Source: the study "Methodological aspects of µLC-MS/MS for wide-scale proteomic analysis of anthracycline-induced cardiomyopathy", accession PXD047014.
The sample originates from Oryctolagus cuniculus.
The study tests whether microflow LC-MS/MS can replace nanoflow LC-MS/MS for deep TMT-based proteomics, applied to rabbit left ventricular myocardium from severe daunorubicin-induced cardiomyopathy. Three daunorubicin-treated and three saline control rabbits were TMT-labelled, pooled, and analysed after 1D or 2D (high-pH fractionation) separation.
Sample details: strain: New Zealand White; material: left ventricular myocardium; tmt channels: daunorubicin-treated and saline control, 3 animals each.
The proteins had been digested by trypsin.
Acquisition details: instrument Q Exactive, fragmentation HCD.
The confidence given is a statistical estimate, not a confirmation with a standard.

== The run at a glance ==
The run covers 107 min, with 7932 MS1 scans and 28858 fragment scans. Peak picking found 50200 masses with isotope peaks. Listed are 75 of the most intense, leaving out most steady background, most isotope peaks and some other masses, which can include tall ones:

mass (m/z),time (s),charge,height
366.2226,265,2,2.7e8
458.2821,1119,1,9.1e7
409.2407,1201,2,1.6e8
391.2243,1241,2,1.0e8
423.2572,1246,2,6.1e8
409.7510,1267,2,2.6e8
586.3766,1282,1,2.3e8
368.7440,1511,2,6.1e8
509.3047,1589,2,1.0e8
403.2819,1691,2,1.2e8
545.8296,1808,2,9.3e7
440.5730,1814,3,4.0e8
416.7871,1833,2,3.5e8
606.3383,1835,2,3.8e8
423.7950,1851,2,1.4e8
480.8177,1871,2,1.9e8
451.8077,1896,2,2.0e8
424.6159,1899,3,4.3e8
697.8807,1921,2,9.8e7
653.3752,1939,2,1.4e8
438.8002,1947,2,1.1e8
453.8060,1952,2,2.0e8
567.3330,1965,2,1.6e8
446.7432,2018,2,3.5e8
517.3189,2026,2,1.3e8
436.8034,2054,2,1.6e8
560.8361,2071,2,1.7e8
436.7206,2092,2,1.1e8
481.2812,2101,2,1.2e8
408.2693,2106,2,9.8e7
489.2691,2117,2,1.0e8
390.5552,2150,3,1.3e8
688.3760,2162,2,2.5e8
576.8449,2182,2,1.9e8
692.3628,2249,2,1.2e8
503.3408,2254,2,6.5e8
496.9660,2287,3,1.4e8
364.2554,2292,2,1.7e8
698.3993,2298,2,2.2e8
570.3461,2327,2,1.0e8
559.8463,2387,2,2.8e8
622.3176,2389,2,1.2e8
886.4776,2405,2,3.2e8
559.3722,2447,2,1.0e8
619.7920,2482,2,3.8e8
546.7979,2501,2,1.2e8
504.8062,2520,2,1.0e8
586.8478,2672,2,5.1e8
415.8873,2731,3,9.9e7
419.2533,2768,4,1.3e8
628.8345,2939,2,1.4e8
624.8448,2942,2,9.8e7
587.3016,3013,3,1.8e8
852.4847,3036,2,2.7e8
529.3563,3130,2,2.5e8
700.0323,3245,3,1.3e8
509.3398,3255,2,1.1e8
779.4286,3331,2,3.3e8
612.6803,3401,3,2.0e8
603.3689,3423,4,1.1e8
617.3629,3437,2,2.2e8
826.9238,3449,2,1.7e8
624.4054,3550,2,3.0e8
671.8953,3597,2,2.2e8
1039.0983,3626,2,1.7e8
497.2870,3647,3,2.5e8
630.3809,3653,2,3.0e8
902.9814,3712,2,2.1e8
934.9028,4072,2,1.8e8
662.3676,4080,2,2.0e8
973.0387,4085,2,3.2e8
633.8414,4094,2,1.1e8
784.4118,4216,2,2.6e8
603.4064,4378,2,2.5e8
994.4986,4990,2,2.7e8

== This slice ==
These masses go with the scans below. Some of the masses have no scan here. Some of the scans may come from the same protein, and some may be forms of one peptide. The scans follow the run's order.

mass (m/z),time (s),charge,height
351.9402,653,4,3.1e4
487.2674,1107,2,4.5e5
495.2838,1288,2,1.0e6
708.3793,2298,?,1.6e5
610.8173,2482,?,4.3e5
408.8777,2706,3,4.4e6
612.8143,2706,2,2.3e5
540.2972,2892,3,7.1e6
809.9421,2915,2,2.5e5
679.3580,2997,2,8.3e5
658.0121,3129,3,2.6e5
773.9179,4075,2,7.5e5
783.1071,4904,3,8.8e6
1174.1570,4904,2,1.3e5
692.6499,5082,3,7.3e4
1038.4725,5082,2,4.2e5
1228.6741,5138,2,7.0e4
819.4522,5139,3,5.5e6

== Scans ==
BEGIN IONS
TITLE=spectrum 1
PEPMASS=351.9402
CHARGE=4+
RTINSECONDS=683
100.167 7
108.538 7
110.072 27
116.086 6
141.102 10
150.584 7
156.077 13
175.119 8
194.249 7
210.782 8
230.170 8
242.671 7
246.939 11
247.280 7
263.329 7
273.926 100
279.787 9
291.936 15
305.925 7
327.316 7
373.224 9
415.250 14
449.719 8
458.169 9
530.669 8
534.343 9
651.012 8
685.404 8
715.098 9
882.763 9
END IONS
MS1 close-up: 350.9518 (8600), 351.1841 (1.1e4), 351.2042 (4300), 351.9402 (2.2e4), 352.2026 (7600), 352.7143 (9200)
Assigned peaks: none
Peptide: none found

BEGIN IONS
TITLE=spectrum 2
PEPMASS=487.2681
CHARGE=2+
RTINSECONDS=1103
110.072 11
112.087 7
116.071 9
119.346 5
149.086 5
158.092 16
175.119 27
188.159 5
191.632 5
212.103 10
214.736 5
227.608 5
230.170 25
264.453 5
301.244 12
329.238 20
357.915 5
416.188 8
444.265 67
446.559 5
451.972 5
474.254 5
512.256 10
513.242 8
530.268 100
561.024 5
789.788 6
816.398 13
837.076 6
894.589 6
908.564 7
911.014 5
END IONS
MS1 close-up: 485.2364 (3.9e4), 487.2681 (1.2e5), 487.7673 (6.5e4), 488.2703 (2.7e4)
Assigned peaks: 175.119 [y1]; 530.268 [y5]; 329.238 [b1]; 444.265 [b2]; 158.092 [y1-NH3]; 416.188 [y4-NH3]; 512.256 [y5-H2O]; 513.242 [y5-NH3]; 301.244 [a1]; 212.103 [internal PN]; 112.087 [immonium R-NH3]; 230.170 [intact tag]
Peptide: [+229.1629]-VDPNGSR
Confidence: 70%
Close rivals: none in contention

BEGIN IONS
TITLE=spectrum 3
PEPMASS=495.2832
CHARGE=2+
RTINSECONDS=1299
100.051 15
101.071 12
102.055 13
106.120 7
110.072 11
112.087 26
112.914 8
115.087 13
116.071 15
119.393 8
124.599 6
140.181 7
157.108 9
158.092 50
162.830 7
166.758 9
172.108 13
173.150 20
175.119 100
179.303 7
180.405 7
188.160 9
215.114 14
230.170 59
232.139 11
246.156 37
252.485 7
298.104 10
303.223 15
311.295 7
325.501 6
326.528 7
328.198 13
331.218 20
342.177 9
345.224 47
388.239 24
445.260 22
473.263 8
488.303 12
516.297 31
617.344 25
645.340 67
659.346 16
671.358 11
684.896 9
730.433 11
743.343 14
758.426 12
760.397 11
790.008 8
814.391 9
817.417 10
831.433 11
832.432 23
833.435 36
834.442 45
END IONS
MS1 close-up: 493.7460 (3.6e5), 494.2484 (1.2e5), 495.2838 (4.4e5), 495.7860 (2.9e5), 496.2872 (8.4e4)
Assigned peaks: 175.119 [y1]; 232.139 [y2]; 345.224 [y3]; 659.346 [y6]; 331.218 [b1]; 388.239 [b2]; 516.297 [b3]; 645.340 [b4]; 758.426 [b5]; 157.108 [y1-H2O]; 158.092 [y1-NH3]; 215.114 [y2-NH3]; 328.198 [y3-NH3]; 303.223 [a1]; 488.303 [a3]; 617.344 [a4]; 730.433 [a5]; 101.071 [immonium Q]; 102.055 [immonium E]; 112.087 [immonium R-NH3]; 230.170 [intact tag]
Peptide: [+229.1629]-TGQELGR
Confidence: 80%
Close rivals: none in contention

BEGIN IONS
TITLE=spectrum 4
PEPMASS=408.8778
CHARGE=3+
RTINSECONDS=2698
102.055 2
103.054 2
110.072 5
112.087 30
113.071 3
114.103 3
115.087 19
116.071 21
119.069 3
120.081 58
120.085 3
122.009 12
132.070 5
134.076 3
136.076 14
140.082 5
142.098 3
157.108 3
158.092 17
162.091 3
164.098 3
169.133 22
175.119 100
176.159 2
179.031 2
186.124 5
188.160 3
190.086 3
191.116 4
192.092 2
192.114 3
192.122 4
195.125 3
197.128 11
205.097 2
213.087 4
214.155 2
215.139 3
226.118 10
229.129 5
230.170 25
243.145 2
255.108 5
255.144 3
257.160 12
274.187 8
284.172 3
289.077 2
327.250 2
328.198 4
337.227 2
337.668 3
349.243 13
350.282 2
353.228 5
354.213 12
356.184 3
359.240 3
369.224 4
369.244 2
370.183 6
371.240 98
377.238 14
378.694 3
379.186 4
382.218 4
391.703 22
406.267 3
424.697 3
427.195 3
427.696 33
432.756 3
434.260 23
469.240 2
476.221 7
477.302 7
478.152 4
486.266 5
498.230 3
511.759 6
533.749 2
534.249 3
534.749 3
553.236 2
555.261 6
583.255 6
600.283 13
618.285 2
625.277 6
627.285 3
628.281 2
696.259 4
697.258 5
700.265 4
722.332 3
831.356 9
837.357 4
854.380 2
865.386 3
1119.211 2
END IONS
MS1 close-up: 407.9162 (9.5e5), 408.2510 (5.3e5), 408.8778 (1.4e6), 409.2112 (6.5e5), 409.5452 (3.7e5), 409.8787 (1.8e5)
Assigned peaks: 175.119 [y1]; 274.187 [y2]; 371.240 [y3]; 186.124 [y3++]; 486.266 [y4]; 424.697 [y7++]; 377.238 [b1]; 434.260 [b2]; 583.255 [b3]; 370.183 [b4++]; 854.380 [b5]; 427.696 [b5++]; 476.221 [b6++]; 157.108 [y1-H2O]; 158.092 [y1-NH3]; 257.160 [y2-NH3]; 353.228 [y3-H2O]; 354.213 [y3-NH3]; 469.240 [y4-NH3]; 831.356 [y7-NH3]; 722.332 [b4-NH3]; 837.357 [b5-NH3]; 349.243 [a1]; 406.267 [a2]; 555.261 [a3]; 169.133 [internal PV-CO]; 197.128 [internal PV]; 213.087 [internal DP]; 478.152 [internal GC[+45.9877]RD]; 112.087 [immonium R-NH3]; 120.081 [immonium F]; 230.170 [intact tag]
Peptide: [+229.1629]-FGC[+45.9877]RDPVR
Confidence: 99%
Close rivals: none in contention

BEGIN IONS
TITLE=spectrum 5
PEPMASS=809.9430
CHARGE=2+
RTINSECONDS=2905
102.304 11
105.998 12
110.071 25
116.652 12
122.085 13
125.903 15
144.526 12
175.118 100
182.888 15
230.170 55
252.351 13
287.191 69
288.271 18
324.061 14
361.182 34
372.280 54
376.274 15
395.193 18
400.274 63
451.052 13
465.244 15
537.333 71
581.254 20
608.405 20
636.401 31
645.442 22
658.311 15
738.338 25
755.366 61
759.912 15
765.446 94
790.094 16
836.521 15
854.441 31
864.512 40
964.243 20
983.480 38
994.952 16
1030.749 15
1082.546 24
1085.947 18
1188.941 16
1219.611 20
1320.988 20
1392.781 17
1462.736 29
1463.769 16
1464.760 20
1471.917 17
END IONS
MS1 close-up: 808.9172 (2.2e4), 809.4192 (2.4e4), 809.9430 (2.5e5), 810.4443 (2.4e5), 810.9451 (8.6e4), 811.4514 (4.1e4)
Assigned peaks: 175.118 [y1]; 361.182 [y3]; 658.311 [y6]; 755.366 [y7]; 854.441 [y8]; 983.480 [y9]; 1082.546 [y10]; 1219.611 [y11]; 287.191 [b1]; 400.274 [b2]; 537.333 [b3]; 636.401 [b4]; 765.446 [b5]; 864.512 [b6]; 738.338 [y7-NH3]; 372.280 [a2]; 608.405 [a4]; 836.521 [a6]; 395.193 [internal PPAE]; 465.244 [internal HVEV]; 581.254 [internal PPAEAD]; 110.071 [immonium H]; 230.170 [intact tag]
Peptide: [+229.1629]-GIHVEVPPAEADR
Confidence: 99%
Close rivals: none in contention

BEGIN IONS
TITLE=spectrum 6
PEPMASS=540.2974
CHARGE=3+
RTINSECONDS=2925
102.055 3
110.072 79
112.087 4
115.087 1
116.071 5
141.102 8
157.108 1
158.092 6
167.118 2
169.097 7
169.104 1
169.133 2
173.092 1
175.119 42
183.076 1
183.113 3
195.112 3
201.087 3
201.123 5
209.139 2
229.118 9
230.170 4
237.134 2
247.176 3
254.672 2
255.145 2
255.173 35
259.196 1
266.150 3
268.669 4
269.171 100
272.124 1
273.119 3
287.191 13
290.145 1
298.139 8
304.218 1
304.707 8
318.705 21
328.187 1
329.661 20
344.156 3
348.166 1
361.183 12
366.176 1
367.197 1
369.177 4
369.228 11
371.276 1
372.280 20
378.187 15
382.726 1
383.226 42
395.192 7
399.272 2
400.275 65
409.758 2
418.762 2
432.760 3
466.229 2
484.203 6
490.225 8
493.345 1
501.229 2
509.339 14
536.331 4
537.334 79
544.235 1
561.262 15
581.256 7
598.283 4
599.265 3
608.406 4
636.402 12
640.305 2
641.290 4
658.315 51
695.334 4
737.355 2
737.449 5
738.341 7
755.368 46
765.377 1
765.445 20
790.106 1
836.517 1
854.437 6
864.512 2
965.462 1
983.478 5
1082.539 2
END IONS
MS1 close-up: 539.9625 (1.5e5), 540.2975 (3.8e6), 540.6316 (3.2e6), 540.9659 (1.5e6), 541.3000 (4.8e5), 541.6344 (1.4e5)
The same neutral mass as scan 5, at another charge and at about the same time. Recurring here: that scan's b6, y1, y3, y6, y7, y8, y9 and y10.
Assigned peaks: 175.119 [y1]; 290.145 [y2]; 361.183 [y3]; 490.225 [y4]; 561.262 [y5]; 658.315 [y6]; 329.661 [y6++]; 755.368 [y7]; 378.187 [y7++]; 854.437 [y8]; 983.478 [y9]; 1082.539 [y10]; 287.191 [b1]; 400.275 [b2]; 537.334 [b3]; 269.171 [b3++]; 636.402 [b4]; 318.705 [b4++]; 765.445 [b5]; 383.226 [b5++]; 864.512 [b6]; 432.760 [b6++]; 157.108 [y1-H2O]; 158.092 [y1-NH3]; 273.119 [y2-NH3]; 344.156 [y3-NH3]; 544.235 [y5-NH3]; 640.305 [y6-H2O]; 641.290 [y6-NH3]; 737.355 [y7-H2O]; 738.341 [y7-NH3]; 965.462 [y9-H2O]; 259.196 [a1]; 372.280 [a2]; 509.339 [a3]; 608.406 [a4]; 737.449 [a5]; 836.517 [a6]; 141.102 [internal PA-CO]; 167.118 [internal PP-CO]; 169.097 [internal PA]; 173.092 [internal AE-CO]; 183.076 [internal AE-H2O]; 195.112 [internal PP]; 201.087 [internal AE]; 201.123 [internal VE-CO]; 209.139 [internal HV-CO]; 229.118 [internal VE]; 237.134 [internal HV]; 266.150 [internal PPA]; 272.124 [internal AEA]; 298.139 [internal PAE]; 328.187 [internal VEV]; 348.166 [internal HVE-H2O]; 366.176 [internal HVE]; 369.177 [internal PAEA]; 395.192 [internal PPAE]; 466.229 [internal PPAEA]; 484.203 [internal PAEAD]; 581.256 [internal PPAEAD]; 102.055 [immonium E]; 110.072 [immonium H]; 112.087 [immonium R-NH3]; 230.170 [intact tag]
Peptide: [+229.1629]-GIHVEVPPAEADR
Confidence: 99%
Close rivals: none in contention

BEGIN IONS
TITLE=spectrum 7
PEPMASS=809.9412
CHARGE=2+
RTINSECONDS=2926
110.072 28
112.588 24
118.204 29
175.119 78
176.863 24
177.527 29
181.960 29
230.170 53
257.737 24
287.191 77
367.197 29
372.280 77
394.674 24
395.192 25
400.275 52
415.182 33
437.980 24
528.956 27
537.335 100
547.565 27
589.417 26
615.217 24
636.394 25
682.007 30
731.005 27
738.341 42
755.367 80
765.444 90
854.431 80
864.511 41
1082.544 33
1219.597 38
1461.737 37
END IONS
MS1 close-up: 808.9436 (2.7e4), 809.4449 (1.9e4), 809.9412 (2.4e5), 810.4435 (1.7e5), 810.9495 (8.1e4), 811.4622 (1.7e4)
Same neutral mass as scan 6, at another charge and at about the same time. The peaks in common include scan 6's b2, b3, b5, b6, y1, y7, y8 and y10.
Assigned peaks: 175.119 [y1]; 755.367 [y7]; 854.431 [y8]; 1082.544 [y10]; 1219.597 [y11]; 287.191 [b1]; 400.275 [b2]; 537.335 [b3]; 765.444 [b5]; 864.511 [b6]; 738.341 [y7-NH3]; 372.280 [a2]; 395.192 [internal PPAE]; 110.072 [immonium H]; 230.170 [intact tag]
Peptide: [+229.1629]-GIHVEVPPAEADR
Confidence: 99%
Close rivals: none in contention

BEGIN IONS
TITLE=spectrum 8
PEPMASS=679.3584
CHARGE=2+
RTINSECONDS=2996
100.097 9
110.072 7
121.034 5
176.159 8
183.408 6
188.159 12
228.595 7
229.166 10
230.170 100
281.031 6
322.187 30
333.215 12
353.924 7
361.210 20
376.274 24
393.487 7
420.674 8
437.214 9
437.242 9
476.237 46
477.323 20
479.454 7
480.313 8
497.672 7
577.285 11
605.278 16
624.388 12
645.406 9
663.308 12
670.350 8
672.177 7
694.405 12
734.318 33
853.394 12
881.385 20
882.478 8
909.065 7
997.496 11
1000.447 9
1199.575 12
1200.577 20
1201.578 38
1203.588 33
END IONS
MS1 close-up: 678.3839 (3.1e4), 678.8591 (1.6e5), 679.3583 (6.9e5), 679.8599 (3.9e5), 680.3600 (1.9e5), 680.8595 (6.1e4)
Assigned peaks: 376.274 [y1]; 477.323 [y2]; 624.388 [y3]; 882.478 [y5]; 997.496 [y6]; 361.210 [b1]; 476.237 [b2]; 605.278 [b3]; 734.318 [b4]; 881.385 [b5]; 333.215 [a1]; 577.285 [a3]; 853.394 [a5]; 670.350 [prec-H2O++]; 230.170 [intact tag]
Peptide: [+229.1629]-MDEEFTK[+229.1629]
Confidence: 99%
Close rivals: none in contention

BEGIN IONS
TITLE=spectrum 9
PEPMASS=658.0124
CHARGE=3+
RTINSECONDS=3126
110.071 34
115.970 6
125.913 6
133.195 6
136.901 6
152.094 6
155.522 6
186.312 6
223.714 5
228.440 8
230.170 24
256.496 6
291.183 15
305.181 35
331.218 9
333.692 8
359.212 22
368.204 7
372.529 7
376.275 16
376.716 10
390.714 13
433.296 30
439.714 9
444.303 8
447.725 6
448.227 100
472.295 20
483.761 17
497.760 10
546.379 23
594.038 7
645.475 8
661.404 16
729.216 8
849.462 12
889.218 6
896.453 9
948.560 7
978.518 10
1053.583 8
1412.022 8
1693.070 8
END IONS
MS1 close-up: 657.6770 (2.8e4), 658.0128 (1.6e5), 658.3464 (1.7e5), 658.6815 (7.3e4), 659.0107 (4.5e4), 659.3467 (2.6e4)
Assigned peaks: 376.275 [y1]; 433.296 [y2]; 546.379 [y3]; 661.404 [y4]; 849.462 [y6]; 978.518 [y7]; 359.212 [b1]; 472.295 [b2]; 305.181 [b3++]; 333.692 [b4++]; 390.714 [b5++]; 448.227 [b6++]; 497.760 [b7++]; 439.714 [b6-NH3++]; 331.218 [a1]; 444.303 [a2]; 110.071 [immonium H]; 230.170 [intact tag]
Peptide: [+229.1629]-EIHGNDVEGMDLGK[+229.1629]
Confidence: 99%
Close rivals: none in contention

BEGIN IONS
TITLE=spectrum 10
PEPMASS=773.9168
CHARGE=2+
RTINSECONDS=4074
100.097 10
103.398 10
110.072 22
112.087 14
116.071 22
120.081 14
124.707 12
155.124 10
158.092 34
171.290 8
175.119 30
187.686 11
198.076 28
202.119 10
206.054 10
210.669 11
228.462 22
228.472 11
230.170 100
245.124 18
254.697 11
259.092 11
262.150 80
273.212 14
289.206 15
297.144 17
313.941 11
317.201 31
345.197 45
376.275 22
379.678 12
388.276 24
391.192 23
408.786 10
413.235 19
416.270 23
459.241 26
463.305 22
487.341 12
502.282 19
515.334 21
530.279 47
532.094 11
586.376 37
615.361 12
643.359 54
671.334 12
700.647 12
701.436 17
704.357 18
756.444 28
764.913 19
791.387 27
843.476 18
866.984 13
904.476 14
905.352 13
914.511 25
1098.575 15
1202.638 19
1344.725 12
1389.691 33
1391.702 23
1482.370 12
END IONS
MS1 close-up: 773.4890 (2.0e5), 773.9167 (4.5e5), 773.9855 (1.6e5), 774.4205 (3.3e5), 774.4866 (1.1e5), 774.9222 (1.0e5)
Assigned peaks: 175.119 [y1]; 262.150 [y2]; 391.192 [y3]; 704.357 [y6]; 791.387 [y7]; 904.476 [y8]; 1202.638 [y11]; 345.197 [b1]; 459.241 [b2]; 530.279 [b3]; 643.359 [b4]; 756.444 [b5]; 843.476 [b6]; 914.511 [b7]; 158.092 [y1-NH3]; 245.124 [y2-NH3]; 317.201 [a1]; 502.282 [a3]; 615.361 [a4]; 764.913 [prec-H2O++]; 259.092 [internal EE]; 112.087 [immonium R-NH3]; 230.170 [intact tag]
Peptide: [+229.1629]-DNALLSAIEESR
Confidence: 99%
Close rivals: none in contention

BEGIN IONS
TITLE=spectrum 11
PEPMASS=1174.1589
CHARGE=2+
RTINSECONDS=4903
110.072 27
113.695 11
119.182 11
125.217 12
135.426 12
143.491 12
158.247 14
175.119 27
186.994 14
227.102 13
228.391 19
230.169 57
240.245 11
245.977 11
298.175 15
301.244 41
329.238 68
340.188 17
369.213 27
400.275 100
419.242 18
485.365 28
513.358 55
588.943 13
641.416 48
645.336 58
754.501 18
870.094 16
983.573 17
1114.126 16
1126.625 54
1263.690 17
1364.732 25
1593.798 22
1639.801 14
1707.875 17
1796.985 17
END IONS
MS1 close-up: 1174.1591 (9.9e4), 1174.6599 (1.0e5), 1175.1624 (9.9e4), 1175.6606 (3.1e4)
Assigned peaks: 175.119 [y1]; 419.242 [y3]; 645.336 [y5]; 1126.625 [y10]; 1263.690 [y11]; 1364.732 [y12]; 1593.798 [y14]; 329.238 [b1]; 400.275 [b2]; 513.358 [b3]; 641.416 [b4]; 754.501 [b5]; 983.573 [b7]; 301.244 [a1]; 485.365 [a3]; 227.102 [internal PE]; 298.175 [internal PSL]; 340.188 [internal IPE]; 369.213 [internal PSLA]; 110.072 [immonium H]; 230.169 [intact tag]
Peptide: [+229.1629]-VAIQLNDTHPSLAIPELMR
Confidence: 99%
Close rivals: none in contention

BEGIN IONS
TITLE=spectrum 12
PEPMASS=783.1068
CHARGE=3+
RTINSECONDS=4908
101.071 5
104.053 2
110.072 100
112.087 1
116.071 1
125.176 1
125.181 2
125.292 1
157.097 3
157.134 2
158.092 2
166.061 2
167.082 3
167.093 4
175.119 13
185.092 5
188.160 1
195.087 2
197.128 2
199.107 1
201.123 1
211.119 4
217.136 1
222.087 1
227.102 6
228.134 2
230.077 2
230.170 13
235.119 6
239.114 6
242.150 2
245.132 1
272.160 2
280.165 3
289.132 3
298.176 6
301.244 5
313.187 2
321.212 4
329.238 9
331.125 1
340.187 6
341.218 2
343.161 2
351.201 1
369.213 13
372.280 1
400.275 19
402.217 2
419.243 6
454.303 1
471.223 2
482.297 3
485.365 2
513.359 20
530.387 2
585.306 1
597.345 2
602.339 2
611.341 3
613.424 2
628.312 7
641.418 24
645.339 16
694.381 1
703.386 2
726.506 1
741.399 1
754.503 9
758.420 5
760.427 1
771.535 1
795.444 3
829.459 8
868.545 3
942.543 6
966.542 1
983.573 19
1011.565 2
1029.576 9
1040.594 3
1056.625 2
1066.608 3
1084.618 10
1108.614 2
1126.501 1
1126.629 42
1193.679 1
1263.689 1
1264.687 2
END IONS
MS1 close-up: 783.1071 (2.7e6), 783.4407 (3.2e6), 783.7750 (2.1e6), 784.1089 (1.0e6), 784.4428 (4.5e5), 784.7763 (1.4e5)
Same neutral mass as scan 11, in a different charge state and at about the same time. Shared peaks include that scan's b4, b5, b7, y1, y3, y5, y10 and y11.
Assigned peaks: 175.119 [y1]; 419.243 [y3]; 645.339 [y5]; 758.420 [y6]; 829.459 [y7]; 942.543 [y8]; 1029.576 [y9]; 1126.629 [y10]; 1263.689 [y11]; 329.238 [b1]; 400.275 [b2]; 513.359 [b3]; 641.418 [b4]; 754.503 [b5]; 868.545 [b6]; 983.573 [b7]; 1084.618 [b8]; 611.341 [b9++]; 703.386 [b11++]; 795.444 [b13++]; 158.092 [y1-NH3]; 289.132 [y2-NH3]; 402.217 [y3-NH3]; 628.312 [y5-NH3]; 741.399 [y6-NH3]; 1011.565 [y9-H2O]; 1108.614 [y10-H2O]; 966.542 [b7-NH3]; 1066.608 [b8-H2O]; 602.339 [b9-H2O++]; 694.381 [b11-H2O++]; 301.244 [a1]; 372.280 [a2]; 485.365 [a3]; 613.424 [a4]; 726.506 [a5]; 1056.625 [a8]; 157.097 [internal PS-CO]; 167.082 [internal PS-H2O]; 185.092 [internal PS]; 199.107 [internal PE-CO]; 201.123 [internal SL]; 211.119 [internal TH-CO]; 217.136 [internal LM-CO]; 227.102 [internal PE]; 228.134 [internal LN]; 230.077 [internal ND]; 235.119 [internal HP]; 239.114 [internal TH]; 242.150 [internal IQ]; 245.132 [internal LM]; 272.160 [internal SLA]; 280.165 [internal PSL-H2O]; 298.176 [internal PSL]; 313.187 [internal AIQ]; 331.125 [internal NDT]; 340.187 [internal IPE]; 343.161 [internal LND]; 369.213 [internal PSLA]; 471.223 [internal QLND]; 482.297 [internal PSLAI]; 101.071 [immonium Q]; 104.053 [immonium M]; 110.072 [immonium H]; 112.087 [immonium R-NH3]; 230.170 [intact tag]; 1264.687 [y11 M+1]
Peptide: [+229.1629]-VAIQLNDTHPSLAIPELMR
Confidence: 99%
Close rivals: none in contention

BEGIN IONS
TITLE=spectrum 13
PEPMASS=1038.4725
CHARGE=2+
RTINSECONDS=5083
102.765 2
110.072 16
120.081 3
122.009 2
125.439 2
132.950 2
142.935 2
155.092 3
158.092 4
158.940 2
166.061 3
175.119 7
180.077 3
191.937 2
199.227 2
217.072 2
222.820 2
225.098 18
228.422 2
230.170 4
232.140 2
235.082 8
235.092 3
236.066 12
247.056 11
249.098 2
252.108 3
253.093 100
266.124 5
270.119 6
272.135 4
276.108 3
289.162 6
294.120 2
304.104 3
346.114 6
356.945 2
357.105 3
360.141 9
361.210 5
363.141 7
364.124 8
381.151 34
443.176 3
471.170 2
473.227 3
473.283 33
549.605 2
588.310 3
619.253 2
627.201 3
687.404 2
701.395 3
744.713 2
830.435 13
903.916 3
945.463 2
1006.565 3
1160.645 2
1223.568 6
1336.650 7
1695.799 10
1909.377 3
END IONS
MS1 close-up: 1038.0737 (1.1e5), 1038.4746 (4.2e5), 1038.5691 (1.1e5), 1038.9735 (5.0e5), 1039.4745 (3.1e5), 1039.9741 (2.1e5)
Assigned peaks: 175.119 [y1]; 232.140 [y2]; 289.162 [y3]; 473.283 [y5]; 588.310 [y6]; 701.395 [y7]; 830.435 [y8]; 945.463 [y9]; 1223.568 [y11]; 1336.650 [y12]; 1695.799 [y15]; 253.093 [b2]; 381.151 [b3]; 627.201 [b5]; 158.092 [y1-NH3]; 272.135 [y3-NH3]; 903.916 [y16-NH3++]; 235.082 [b2-H2O]; 363.141 [b3-H2O]; 364.124 [b3-NH3]; 225.098 [a2]; 247.056 [internal PC[+45.9877]]; 266.124 [internal HQ]; 360.141 [internal PC[+45.9877]I]; 473.227 [internal PC[+45.9877]II]; 110.072 [immonium H]; 120.081 [immonium F]
Peptide: DHQPC[+45.9877]IIFMDEIDAIGGR
Confidence: 99%
Close rivals: none in contention

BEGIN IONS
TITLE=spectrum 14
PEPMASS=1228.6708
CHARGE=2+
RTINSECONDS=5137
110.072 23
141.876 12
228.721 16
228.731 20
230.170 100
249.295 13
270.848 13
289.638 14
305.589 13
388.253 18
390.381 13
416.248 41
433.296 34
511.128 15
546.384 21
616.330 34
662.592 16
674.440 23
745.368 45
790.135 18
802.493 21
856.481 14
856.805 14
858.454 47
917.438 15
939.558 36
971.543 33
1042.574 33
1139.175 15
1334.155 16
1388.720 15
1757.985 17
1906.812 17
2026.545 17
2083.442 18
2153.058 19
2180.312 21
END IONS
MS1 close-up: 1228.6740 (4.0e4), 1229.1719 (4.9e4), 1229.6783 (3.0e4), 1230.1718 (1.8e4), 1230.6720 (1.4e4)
Assigned peaks: 433.296 [y2]; 546.384 [y3]; 674.440 [y4]; 802.493 [y5]; 939.558 [y6]; 856.481 [y13++]; 416.248 [b1]; 616.330 [b3]; 745.368 [b4]; 858.454 [b5]; 971.543 [b6]; 1042.574 [b7]; 1388.720 [b10]; 388.253 [a1]; 110.072 [immonium H]; 230.170 [intact tag]
Peptide: [+229.1629]-WAEELIAAFQEHQQLGK[+229.1629]
Confidence: 99%
Close rivals: none in contention

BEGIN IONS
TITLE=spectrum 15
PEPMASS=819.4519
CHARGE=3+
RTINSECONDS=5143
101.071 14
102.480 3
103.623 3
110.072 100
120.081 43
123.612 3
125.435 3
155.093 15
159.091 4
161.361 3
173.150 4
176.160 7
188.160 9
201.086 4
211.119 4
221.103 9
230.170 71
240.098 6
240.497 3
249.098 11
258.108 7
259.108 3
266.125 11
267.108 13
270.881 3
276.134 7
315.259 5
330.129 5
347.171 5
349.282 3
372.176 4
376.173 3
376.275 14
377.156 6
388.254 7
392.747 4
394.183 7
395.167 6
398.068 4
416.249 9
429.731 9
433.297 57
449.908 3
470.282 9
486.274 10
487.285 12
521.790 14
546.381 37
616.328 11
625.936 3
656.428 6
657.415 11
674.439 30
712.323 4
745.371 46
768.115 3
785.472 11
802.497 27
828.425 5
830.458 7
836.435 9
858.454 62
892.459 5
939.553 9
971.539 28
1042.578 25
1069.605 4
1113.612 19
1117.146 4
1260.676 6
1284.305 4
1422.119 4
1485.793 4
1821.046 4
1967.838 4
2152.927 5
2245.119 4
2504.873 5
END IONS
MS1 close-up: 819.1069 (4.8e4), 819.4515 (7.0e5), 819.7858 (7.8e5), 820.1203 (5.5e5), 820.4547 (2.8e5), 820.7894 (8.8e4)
Same neutral mass as scan 14, at another charge and at about the same time. Shared peaks include that scan's b5, b6, b7, y2, y3, y4, y5 and y6.
Assigned peaks: 376.275 [y1]; 433.297 [y2]; 546.381 [y3]; 674.439 [y4]; 802.497 [y5]; 939.553 [y6]; 470.282 [y6++]; 1485.793 [y11]; 416.249 [b1]; 487.285 [b2]; 616.328 [b3]; 745.371 [b4]; 858.454 [b5]; 971.539 [b6]; 1042.578 [b7]; 1113.612 [b8]; 1260.676 [b9]; 656.428 [y4-H2O]; 657.415 [y4-NH3]; 785.472 [y5-NH3]; 388.254 [a1]; 830.458 [a5]; 201.086 [internal AE]; 240.098 [internal QE-H2O]; 249.098 [internal EH-H2O]; 258.108 [internal QE]; 266.125 [internal HQ]; 267.108 [internal EH]; 276.134 [internal FQ]; 330.129 [internal AEE]; 347.171 [internal AFQ]; 372.176 [internal EEL]; 377.156 [internal QEH-H2O]; 394.183 [internal HQQ]; 395.167 [internal QEH]; 101.071 [immonium Q]; 110.072 [immonium H]; 120.081 [immonium F]; 159.091 [immonium W]; 230.170 [intact tag]
Peptide: [+229.1629]-WAEELIAAFQEHQQLGK[+229.1629]
Confidence: 99%
Close rivals: none in contention

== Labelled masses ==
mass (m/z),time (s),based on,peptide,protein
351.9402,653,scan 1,unknown,-
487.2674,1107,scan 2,[+229.1629]-VDPNGSR (uncertain),"DDB1, if the peptide is right"
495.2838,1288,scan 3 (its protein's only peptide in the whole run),[+229.1629]-TGQELGR (uncertain),"MCAM, if the peptide is right (rests on one peptide)"
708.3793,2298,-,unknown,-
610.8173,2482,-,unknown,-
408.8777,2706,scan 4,[+229.1629]-FGC[+45.9877]RDPVR,PYGM
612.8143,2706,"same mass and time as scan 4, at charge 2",[+229.1629]-FGC[+45.9877]RDPVR,PYGM
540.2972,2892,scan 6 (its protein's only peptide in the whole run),[+229.1629]-GIHVEVPPAEADR,ETFB (rests on one peptide)
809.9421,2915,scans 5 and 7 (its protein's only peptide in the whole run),[+229.1629]-GIHVEVPPAEADR,ETFB (rests on one peptide)
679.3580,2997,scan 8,[+229.1629]-MDEEFTK[+229.1629],EIF3C
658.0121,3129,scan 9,[+229.1629]-EIHGNDVEGMDLGK[+229.1629],MYOZ2
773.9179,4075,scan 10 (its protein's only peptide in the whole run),[+229.1629]-DNALLSAIEESR,NUP93 (rests on one peptide)
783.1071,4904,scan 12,[+229.1629]-VAIQLNDTHPSLAIPELMR,PYGM
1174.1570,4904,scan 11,[+229.1629]-VAIQLNDTHPSLAIPELMR,PYGM
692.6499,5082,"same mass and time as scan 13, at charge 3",DHQPC[+45.9877]IIFMDEIDAIGGR,PSMC6
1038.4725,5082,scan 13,DHQPC[+45.9877]IIFMDEIDAIGGR,PSMC6
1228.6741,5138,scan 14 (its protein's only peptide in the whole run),[+229.1629]-WAEELIAAFQEHQQLGK[+229.1629],CLYBL (rests on one peptide)
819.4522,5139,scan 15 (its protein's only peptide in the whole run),[+229.1629]-WAEELIAAFQEHQQLGK[+229.1629],CLYBL (rests on one peptide)

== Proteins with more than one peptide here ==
- Scans 4, 11 and 12: 2 peptides of Glycogen phosphorylase, muscle form (PYGM, P00489). These scans cover residues 317-324 and 334-352 of its 843 residues.